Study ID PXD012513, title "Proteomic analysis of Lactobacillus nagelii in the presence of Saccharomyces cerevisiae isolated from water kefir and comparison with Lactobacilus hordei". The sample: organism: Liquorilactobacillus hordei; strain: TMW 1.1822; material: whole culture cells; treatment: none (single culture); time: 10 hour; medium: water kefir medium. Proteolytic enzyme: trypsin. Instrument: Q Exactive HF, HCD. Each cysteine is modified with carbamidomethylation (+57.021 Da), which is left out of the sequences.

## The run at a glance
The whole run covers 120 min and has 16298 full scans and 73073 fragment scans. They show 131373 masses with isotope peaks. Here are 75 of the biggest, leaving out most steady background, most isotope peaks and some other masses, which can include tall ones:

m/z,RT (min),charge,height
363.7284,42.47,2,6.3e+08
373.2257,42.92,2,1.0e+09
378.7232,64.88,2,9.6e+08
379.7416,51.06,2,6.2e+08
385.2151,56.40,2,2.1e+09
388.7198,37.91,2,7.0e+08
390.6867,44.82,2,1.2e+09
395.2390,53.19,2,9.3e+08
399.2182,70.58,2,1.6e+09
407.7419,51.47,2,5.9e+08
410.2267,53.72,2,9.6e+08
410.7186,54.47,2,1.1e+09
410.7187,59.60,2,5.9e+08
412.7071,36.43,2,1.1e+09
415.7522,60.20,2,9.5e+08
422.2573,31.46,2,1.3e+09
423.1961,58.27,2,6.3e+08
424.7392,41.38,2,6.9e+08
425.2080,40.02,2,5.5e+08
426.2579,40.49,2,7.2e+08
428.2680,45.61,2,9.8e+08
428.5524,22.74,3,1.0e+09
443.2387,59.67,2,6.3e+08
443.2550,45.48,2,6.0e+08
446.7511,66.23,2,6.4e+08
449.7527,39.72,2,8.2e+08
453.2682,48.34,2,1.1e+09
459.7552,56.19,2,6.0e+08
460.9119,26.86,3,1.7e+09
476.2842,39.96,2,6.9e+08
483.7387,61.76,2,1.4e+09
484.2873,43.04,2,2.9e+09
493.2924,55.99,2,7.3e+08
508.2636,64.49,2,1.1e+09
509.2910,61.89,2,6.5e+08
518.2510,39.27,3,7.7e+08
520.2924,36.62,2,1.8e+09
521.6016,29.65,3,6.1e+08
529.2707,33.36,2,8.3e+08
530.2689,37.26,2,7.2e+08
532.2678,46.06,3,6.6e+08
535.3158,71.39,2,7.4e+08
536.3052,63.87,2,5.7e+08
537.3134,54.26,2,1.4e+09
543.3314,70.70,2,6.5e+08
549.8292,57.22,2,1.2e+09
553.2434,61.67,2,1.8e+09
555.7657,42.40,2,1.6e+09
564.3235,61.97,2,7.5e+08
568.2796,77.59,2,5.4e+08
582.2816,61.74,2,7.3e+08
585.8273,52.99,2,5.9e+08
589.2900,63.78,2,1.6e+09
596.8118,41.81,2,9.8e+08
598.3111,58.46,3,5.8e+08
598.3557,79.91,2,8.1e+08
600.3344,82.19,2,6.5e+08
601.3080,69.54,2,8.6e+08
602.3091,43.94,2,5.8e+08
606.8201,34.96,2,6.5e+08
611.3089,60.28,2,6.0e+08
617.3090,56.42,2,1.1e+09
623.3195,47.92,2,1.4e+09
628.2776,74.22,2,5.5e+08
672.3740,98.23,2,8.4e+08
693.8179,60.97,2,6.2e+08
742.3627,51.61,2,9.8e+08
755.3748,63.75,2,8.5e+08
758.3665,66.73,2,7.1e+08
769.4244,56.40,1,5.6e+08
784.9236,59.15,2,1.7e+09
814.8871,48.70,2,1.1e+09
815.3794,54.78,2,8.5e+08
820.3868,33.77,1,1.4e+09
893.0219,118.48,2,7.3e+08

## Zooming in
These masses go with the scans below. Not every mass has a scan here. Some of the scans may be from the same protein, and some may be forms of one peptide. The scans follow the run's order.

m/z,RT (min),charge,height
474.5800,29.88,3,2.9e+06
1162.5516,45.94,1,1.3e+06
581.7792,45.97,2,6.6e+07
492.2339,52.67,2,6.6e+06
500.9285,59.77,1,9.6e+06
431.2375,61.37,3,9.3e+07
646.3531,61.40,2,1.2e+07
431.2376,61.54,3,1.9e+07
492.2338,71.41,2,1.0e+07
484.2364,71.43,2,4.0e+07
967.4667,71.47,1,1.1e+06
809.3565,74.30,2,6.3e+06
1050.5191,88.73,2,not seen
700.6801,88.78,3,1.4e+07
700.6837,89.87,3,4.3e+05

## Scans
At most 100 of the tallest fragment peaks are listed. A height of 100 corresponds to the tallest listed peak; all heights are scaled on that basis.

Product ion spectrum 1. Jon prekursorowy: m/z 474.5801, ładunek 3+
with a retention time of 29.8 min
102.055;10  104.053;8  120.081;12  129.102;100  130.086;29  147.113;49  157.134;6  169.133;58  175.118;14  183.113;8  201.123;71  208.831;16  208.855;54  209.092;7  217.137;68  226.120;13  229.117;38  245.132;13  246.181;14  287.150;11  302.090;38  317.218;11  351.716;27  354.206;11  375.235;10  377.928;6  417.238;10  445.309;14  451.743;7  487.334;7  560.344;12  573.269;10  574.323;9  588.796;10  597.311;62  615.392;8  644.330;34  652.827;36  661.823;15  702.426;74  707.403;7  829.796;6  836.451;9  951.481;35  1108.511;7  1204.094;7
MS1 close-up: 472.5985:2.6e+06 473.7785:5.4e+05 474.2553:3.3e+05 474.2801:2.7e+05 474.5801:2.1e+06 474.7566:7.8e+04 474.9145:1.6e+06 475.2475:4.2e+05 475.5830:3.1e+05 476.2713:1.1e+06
Putative IDs: {"VENKDEFDKAVK": 0.99}
Peak assignments:
imm E 102.055
imm F 120.081
y1-H2O 129.102
y1-NH3 130.086
y1 147.113
a2 201.123
b2 229.117
y2 246.181
y3 317.218
y6^2+ 354.206
y4 445.309
y5 560.344
y10-NH3^2+ 588.796
y10^2+ 597.311
y11-H2O^2+ 652.827
y11^2+ 661.823
y6 707.403
y7 836.451
y8 951.481

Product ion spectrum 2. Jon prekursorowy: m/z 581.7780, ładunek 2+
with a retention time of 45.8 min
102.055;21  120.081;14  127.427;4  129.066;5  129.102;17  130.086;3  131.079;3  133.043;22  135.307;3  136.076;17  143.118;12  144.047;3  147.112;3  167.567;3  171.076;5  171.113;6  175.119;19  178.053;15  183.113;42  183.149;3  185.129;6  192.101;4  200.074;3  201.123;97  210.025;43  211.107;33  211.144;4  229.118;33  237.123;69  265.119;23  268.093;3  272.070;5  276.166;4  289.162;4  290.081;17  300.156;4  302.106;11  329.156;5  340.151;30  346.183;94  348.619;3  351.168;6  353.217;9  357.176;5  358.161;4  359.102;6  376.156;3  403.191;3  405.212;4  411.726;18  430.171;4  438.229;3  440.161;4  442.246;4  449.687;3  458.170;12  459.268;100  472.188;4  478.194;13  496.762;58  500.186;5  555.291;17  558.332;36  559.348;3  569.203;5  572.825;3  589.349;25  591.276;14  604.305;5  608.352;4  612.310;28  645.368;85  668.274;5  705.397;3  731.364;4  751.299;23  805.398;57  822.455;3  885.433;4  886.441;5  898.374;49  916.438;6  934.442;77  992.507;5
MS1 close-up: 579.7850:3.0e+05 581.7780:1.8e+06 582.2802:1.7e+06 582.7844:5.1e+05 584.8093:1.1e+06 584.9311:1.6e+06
Putative IDs: {"EVECSVLGNR": 0.99}
Peak assignments:
a1 102.055
imm C(cam) 133.043
internal LG-CO 143.118
internal LG 171.113
y1 175.119
a2 201.123
b2-H2O 211.107
b2 229.118
internal EC-H2O 272.070
y2 289.162
internal EC 290.081
y3-NH3 329.156
b3-H2O 340.151
y3 346.183
b3 358.161
y4 459.268
b4-H2O 500.186
y5 558.332
y6 645.368
y7 805.398
y8-H2O 916.438
y8 934.442

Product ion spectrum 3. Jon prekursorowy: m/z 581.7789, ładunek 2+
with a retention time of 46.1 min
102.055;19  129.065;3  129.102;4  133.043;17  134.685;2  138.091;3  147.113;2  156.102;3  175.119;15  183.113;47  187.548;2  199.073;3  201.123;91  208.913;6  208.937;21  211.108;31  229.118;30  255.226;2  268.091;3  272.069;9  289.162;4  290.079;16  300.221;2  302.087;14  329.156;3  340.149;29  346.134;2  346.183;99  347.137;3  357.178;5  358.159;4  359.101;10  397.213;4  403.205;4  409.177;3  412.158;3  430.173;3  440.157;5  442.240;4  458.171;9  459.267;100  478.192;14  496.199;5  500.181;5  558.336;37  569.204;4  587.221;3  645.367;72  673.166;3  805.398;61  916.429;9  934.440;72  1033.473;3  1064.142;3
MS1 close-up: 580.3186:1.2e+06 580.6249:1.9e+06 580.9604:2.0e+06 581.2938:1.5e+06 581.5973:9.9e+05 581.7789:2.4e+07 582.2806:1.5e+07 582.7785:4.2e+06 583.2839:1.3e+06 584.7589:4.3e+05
The same precursor as scan 2 and at about the same time. Recurring here: that scan's y1, y2, y3, y4, y5, y6, y7 and y8.
Putative IDs: {"EVECSVLGNR": 0.99}
Peak assignments:
a1 102.055
imm C(cam) 133.043
y1 175.119
a2 201.123
b2-H2O 211.108
b2 229.118
internal EC-H2O 272.069
y2 289.162
internal EC 290.079
y3-NH3 329.156
b3-H2O 340.149
y3 346.183
internal CSV 347.137
b3 358.159
y7^2+ 403.205
y4-NH3 442.240
y4 459.267
b4-H2O 500.181
y5 558.336
y6 645.367
y7 805.398
y8-H2O 916.429
y8 934.440

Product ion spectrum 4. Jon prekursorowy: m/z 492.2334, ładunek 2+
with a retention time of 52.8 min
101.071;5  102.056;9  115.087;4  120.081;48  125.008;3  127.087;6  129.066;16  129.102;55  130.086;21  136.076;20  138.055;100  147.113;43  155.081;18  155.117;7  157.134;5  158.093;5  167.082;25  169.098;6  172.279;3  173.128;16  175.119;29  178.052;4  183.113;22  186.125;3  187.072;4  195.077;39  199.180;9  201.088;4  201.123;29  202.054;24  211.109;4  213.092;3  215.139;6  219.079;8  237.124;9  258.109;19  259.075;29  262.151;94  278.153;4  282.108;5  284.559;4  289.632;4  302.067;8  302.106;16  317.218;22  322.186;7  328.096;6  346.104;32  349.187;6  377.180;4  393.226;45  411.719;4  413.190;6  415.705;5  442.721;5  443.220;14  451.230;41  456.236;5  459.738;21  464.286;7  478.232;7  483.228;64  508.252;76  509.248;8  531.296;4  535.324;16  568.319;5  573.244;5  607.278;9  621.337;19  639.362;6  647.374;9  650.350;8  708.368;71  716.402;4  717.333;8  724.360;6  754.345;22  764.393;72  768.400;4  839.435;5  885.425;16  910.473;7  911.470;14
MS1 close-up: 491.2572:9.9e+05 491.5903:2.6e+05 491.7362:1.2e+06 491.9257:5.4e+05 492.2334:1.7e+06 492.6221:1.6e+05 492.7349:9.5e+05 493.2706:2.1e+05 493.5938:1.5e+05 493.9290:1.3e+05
Putative IDs: {"QM[Oxidation]SLDAFR": 0.99}
Peak assignments:
a1 101.071
imm F 120.081
y1-NH3 158.093
y1 175.119
b2-NH3 259.075
y2 322.186
b3-NH3 346.104
y3 393.226
prec-H2O^2+ 483.228
y4 508.252
y5 621.337
y6 708.368

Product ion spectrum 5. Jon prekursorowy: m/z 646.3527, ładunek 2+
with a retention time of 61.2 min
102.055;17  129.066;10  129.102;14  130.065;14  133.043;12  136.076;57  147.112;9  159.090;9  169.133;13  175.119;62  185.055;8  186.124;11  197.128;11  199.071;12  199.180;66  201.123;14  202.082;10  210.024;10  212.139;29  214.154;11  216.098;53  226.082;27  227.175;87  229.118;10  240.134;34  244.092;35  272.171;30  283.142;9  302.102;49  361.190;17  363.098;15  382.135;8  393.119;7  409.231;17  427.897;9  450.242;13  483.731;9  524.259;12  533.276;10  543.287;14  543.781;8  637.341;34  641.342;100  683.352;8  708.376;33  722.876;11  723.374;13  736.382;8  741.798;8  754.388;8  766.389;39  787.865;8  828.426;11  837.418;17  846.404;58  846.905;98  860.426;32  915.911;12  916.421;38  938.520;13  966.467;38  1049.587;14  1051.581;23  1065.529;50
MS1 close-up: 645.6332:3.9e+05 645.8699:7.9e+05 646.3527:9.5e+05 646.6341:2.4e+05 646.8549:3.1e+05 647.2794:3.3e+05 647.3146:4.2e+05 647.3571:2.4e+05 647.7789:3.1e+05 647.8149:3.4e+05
Putative IDs: {"LLVEEAIDHPR": 0.99}
Peak assignments:
imm E 102.055
y1 175.119
a2 199.180
b2 227.175
y2 272.171
y3 409.231
y8^2+ 483.731
y4 524.259
y9^2+ 533.276
y5 637.341
y6 708.376
y7 837.418
y8 966.467
y9 1065.529

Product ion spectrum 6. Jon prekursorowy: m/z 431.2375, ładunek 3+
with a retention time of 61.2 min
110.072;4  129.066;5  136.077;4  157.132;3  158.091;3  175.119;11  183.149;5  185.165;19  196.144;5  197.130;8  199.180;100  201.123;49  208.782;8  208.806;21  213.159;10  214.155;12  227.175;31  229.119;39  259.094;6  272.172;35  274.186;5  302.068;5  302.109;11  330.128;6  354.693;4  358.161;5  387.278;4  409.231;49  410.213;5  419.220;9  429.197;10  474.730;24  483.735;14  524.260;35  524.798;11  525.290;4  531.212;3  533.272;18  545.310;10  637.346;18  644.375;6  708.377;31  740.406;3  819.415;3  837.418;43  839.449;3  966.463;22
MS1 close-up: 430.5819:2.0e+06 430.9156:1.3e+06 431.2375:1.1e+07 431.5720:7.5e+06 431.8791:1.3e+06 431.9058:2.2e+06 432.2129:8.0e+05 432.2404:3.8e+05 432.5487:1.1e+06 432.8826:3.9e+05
Same neutral mass as scan 5, in a different charge state and at about the same time. Recurring here: that scan's y3, y4, y5, y6, y7, y8, y8^2+ and y9^2+.
Putative IDs: {"LLVEEAIDHPR": 0.99}
Peak assignments:
imm H 110.072
y1-NH3 158.091
y1 175.119
internal LV-CO 185.165
a2 199.180
internal VE-CO 201.123
internal LV 213.159
b2 227.175
internal VE 229.119
internal EE 259.094
y2 272.172
internal EEA 330.128
y6^2+ 354.693
internal VEE 358.161
y3 409.231
y7-H2O^2+ 410.213
y7^2+ 419.220
internal VEEA 429.197
y8-H2O^2+ 474.730
y8^2+ 483.735
y4 524.260
y9^2+ 533.272
y5 637.346
y6 708.377
y7-H2O 819.415
y7 837.418
y8 966.463

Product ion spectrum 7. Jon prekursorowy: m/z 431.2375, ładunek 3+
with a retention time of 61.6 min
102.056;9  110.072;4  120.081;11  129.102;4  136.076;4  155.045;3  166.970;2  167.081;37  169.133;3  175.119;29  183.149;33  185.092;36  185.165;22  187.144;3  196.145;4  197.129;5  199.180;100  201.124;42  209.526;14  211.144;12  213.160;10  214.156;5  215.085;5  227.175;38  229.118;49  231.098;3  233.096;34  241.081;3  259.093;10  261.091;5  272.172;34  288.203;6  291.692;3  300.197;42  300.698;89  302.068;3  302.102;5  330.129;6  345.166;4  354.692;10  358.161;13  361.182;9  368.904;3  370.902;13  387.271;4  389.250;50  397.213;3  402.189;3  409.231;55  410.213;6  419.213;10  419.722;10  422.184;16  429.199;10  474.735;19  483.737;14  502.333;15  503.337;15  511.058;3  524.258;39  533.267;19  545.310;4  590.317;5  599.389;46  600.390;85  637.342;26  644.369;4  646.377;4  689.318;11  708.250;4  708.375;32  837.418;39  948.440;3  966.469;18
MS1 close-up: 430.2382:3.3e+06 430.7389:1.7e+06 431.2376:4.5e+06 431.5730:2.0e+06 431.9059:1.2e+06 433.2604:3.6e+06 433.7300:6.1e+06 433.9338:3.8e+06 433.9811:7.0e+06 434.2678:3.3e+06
The same precursor as scan 6 and at about the same time. The peaks in common include scan 6's y5, y6, y6^2+, y7, y7^2+, y8, y8^2+ and y9^2+.
Putative IDs: {"LLVEEAIDHPR": 0.99}
Peak assignments:
imm E 102.056
imm H 110.072
y1 175.119
a2 199.180
b2 227.175
y2 272.172
internal EEA 330.129
y6^2+ 354.692
internal VEE 358.161
y3 409.231
y7-H2O^2+ 410.213
y7^2+ 419.213
internal VEEA 429.199
y8-H2O^2+ 474.735
y8^2+ 483.737
y4 524.258
y9^2+ 533.267
y5 637.342
y6 708.375
y7 837.418
y8-H2O 948.440
y8 966.469

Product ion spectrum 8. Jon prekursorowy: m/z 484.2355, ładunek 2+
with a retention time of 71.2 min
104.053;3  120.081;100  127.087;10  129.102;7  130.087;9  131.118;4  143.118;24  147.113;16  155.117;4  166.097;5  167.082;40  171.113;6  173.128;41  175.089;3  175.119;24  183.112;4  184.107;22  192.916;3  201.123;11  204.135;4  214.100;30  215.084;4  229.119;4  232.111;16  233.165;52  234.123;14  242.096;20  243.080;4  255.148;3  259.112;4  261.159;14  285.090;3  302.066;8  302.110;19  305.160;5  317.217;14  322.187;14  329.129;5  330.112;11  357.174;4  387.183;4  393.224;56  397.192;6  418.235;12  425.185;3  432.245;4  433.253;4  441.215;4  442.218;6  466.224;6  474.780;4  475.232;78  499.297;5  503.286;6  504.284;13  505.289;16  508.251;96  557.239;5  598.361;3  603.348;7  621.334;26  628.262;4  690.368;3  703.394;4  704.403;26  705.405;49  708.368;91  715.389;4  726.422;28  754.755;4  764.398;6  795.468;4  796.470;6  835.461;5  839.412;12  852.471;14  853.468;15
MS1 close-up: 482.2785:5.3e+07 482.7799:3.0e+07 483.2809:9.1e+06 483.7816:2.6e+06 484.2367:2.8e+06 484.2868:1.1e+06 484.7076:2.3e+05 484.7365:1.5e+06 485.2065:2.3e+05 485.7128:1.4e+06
Against scan 4, the neutral mass is about 16.00 Da lighter. Recurring here: that scan's y1, y2, y3, y4, y5 and y6.
Putative IDs: {"QMSLDAFR": 0.99}
Peak assignments:
imm M 104.053
imm F 120.081
internal SL-CO 173.128
y1 175.119
internal SL-H2O 183.112
internal SL 201.123
internal LD 229.119
a2 232.111
b2-H2O 242.096
b2-NH3 243.080
y2-NH3 305.160
y2 322.187
b3-H2O 329.129
b3-NH3 330.112
y3 393.224
prec-H2O^2+ 475.232
y4 508.251
b5-H2O 557.239
y5 621.334
y6 708.368
y7 839.412

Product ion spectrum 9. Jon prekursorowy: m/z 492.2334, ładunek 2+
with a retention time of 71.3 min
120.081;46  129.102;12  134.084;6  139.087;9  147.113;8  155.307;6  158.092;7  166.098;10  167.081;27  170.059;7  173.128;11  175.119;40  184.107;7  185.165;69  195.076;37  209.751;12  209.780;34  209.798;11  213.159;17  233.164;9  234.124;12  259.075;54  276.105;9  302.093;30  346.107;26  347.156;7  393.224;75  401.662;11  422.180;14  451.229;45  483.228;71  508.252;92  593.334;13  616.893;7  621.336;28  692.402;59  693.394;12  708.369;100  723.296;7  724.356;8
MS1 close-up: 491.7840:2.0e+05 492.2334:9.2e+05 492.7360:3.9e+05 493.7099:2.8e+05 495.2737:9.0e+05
Same precursor as scan 4, but 18 min later. Shared peaks include scan 4's y1, y3, y4, y5 and y6.
Putative IDs: {"QM[Oxidation]SLDAFR": 0.99}
Peak assignments:
imm F 120.081
y1-NH3 158.092
y1 175.119
b2-NH3 259.075
b3-NH3 346.107
y3 393.224
prec-H2O^2+ 483.228
y4 508.252
y5 621.336
y6 708.369

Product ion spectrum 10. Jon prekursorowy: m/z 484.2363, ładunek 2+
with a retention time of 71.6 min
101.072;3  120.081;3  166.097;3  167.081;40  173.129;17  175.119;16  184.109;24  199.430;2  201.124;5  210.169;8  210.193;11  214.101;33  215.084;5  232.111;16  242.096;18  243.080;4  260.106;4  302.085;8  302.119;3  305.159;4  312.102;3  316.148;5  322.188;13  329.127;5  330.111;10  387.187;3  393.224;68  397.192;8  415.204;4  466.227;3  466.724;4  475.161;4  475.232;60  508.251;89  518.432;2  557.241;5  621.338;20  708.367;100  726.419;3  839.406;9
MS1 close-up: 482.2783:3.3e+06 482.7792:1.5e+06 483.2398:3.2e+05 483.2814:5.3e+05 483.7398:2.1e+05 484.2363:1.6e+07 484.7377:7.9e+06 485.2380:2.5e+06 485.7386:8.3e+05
Same precursor as scan 8 and at about the same time. The peaks in common include that scan's y1, y2, y3, y4, y5, y6 and y7.
Putative IDs: {"QMSLDAFR": 0.99}
Peak assignments:
a1 101.072
imm F 120.081
internal SL-CO 173.129
y1 175.119
internal SL 201.124
a2 232.111
b2-H2O 242.096
b2-NH3 243.080
b2 260.106
y2-NH3 305.159
internal SLD 316.148
y2 322.188
b3-H2O 329.127
b3-NH3 330.111
internal SLDA 387.187
y3 393.224
prec-H2O^2+ 475.232
y4 508.251
b5-H2O 557.241
y5 621.338
y6 708.367
y7 839.406

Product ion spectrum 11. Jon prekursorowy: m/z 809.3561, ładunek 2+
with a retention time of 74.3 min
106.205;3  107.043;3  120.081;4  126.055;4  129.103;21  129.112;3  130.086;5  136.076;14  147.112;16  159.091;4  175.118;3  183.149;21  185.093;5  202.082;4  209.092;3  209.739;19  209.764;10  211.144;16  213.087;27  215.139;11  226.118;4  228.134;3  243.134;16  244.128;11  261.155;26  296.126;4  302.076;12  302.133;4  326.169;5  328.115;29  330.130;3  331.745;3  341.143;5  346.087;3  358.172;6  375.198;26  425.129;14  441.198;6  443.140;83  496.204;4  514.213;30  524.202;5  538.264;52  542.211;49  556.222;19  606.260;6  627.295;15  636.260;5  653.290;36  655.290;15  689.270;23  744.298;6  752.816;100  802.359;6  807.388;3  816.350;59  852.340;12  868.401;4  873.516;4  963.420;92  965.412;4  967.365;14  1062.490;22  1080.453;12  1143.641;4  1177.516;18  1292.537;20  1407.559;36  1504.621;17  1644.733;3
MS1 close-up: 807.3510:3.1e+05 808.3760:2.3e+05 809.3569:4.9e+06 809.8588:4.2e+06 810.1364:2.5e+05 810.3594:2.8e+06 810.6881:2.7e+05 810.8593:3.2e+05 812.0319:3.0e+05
Putative IDs: {"IPDDDVFYDYNNK": 0.99}
Peak assignments:
imm F 120.081
y1-H2O 129.103
y1-NH3 130.086
imm Y 136.076
y1 147.112
a2 183.149
internal PD-CO 185.093
b2 211.144
internal PD 213.087
y2-NH3 244.128
y2 261.155
b3 326.169
internal PDD 328.115
internal DDV 330.130
internal DDD 346.087
y3-NH3 358.172
y3 375.198
b4 441.198
internal PDDD 443.140
y4 538.264
internal PDDDV 542.211
b5 556.222
a6 627.295
y5-NH3 636.260
y5 653.290
b6 655.290
y12-NH3^2+ 744.298
y12^2+ 752.816
b7 802.359
y6 816.350
y7 963.420
b8 965.412
y8 1062.490
b9 1080.453
y9 1177.516
y10 1292.537
y11 1407.559
y12 1504.621

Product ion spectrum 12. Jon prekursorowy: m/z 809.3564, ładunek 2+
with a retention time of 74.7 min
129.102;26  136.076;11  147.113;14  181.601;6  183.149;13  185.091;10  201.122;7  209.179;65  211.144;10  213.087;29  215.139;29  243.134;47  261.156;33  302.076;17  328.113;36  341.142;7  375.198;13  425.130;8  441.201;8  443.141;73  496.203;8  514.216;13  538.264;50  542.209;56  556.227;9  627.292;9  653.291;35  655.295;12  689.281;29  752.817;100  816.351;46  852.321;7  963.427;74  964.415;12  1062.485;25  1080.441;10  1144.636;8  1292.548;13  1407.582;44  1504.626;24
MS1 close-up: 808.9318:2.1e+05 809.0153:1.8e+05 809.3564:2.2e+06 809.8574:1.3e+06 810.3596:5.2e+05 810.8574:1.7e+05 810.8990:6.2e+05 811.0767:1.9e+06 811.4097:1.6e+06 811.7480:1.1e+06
The same precursor as scan 11 and at about the same time. Shared peaks include that scan's y5, y6, y7, y8, y10, y11, y12 and y12^2+.
Putative IDs: {"IPDDDVFYDYNNK": 0.99}
Peak assignments:
y1-H2O 129.102
imm Y 136.076
y1 147.113
a2 183.149
internal PD-CO 185.091
b2 211.144
internal PD 213.087
y2 261.156
internal PDD 328.113
y3 375.198
b4 441.201
internal PDDD 443.141
y4 538.264
internal PDDDV 542.209
b5 556.227
y5 653.291
b6 655.295
internal PDDDVF 689.281
y12^2+ 752.817
y6 816.351
y7 963.427
y8 1062.485
b9 1080.441
y10 1292.548
y11 1407.582
y12 1504.626

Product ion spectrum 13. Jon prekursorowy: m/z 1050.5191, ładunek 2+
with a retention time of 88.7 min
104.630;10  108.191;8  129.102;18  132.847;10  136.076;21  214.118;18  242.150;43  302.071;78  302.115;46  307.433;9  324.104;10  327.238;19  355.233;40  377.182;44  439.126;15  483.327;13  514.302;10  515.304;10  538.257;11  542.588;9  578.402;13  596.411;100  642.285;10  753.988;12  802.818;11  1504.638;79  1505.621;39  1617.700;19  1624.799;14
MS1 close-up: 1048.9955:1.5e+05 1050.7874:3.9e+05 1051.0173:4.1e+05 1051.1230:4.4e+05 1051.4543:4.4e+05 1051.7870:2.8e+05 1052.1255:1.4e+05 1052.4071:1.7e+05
Putative IDs: {"LGAIKIPDDDVFYDYNNK": 0.90}
Peak assignments:
y1-H2O 129.102
imm Y 136.076
b3 242.150
a4 327.238
b4 355.233
b5 483.327
y4 538.257
b6-H2O 578.402
b6 596.411
y13 1617.700

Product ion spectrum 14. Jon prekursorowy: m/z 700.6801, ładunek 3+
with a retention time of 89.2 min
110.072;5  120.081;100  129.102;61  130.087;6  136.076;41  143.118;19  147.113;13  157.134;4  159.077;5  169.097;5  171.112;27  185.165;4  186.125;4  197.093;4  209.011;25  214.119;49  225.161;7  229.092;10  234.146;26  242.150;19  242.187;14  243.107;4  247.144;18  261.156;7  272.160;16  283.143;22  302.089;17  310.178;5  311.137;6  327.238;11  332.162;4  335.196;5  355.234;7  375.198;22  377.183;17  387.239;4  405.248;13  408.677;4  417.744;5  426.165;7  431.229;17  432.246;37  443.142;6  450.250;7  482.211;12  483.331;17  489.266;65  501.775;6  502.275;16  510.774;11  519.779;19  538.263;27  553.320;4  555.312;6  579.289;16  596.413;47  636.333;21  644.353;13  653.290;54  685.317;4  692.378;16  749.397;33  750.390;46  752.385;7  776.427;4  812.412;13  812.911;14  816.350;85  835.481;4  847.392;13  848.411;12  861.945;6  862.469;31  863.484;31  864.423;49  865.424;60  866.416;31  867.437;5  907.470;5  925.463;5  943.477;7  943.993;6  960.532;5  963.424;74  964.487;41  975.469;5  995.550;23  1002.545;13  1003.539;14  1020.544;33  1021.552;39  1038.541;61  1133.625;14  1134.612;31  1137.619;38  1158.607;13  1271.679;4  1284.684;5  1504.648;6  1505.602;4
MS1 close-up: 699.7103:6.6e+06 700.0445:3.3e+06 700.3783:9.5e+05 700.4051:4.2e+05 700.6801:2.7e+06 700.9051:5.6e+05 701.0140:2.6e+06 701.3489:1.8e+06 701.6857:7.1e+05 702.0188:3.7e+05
The same neutral mass as scan 13, at another charge and at about the same time. The peaks in common include that scan's b3, b4, b5, b6 and y4.
Putative IDs: {"LGAIKIPDDDVFYDYNNK": 0.99}
Peak assignments:
imm F 120.081
y1-H2O 129.102
y1-NH3 130.087
imm Y 136.076
a2 143.118
y1 147.113
b2 171.112
b3 242.150
y2 261.156
a4 327.238
b4 355.234
y3 375.198
y6^2+ 408.677
internal FYD 426.165
internal PDDD 443.142
y7^2+ 482.211
b5 483.331
b10-H2O^2+ 510.774
b10^2+ 519.779
y4 538.263
b6 596.413
y5 653.290
y6 816.350
y7 963.424
b10-H2O 1020.544
b10-H2O iso1 1021.552
b10 1038.541
b11 1137.619
b12 1284.684
y12 1504.648

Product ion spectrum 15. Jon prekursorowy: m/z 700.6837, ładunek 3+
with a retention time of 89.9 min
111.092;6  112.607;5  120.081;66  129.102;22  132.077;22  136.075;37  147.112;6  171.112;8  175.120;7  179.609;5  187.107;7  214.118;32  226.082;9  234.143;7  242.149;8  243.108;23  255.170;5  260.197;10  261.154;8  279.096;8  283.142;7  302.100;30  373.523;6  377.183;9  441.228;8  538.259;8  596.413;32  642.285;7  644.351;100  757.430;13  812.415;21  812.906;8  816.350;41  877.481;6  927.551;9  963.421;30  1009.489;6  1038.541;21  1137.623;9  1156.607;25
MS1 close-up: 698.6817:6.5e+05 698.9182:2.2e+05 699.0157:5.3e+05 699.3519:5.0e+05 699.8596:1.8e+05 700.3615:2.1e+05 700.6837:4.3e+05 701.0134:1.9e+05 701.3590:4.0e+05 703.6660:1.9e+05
Same neutral mass as scan 13, at another charge. Shared peaks include that scan's b3, b6 and y4.
Putative IDs: {"LGAIKIPDDDVFYDYNNK": 0.99}
Peak assignments:
imm F 120.081
y1-H2O 129.102
imm Y 136.075
y1 147.112
b2 171.112
b3 242.149
y2 261.154
y4 538.259
b6 596.413
y6 816.350
y7 963.421
b10 1038.541
b11 1137.623
Likely interfering peptide: NQDNGLIPSWVR/2 at m/z 699.86, with y1 175.120, b2 243.108, b6 642.285, y5 644.351, y6 757.430, y10 1156.607

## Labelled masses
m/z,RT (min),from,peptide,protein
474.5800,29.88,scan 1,VENKDEFDKAVK,ddl
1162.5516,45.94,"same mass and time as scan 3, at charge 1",EVECSVLGNR,ddl
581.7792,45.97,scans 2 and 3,EVECSVLGNR,ddl
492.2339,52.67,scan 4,QM[Oxidation]SLDAFR,ddl
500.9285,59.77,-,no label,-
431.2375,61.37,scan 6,LLVEEAIDHPR,ddl
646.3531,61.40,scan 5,LLVEEAIDHPR,ddl
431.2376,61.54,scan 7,LLVEEAIDHPR,ddl
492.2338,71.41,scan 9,QM[Oxidation]SLDAFR,ddl
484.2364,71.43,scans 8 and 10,QMSLDAFR,ddl
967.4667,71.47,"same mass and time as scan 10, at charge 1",QMSLDAFR,ddl
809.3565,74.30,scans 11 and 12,IPDDDVFYDYNNK,ddl
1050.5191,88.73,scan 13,LGAIKIPDDDVFYDYNNK,ddl
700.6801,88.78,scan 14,LGAIKIPDDDVFYDYNNK,ddl
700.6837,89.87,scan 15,LGAIKIPDDDVFYDYNNK,ddl

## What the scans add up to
- Scans 1, 2, 3, 4, 5, 6, 7, 8, 9, 10, 11, 12, 13, 14 and 15: 6 peptides of D-alanine--D-alanine ligase (ddl, A0A3Q8C9A4, Liquorilactobacillus hordei). These scans cover residues 194-205, 214-234, 241-258 and 283-290 of its 375 residues.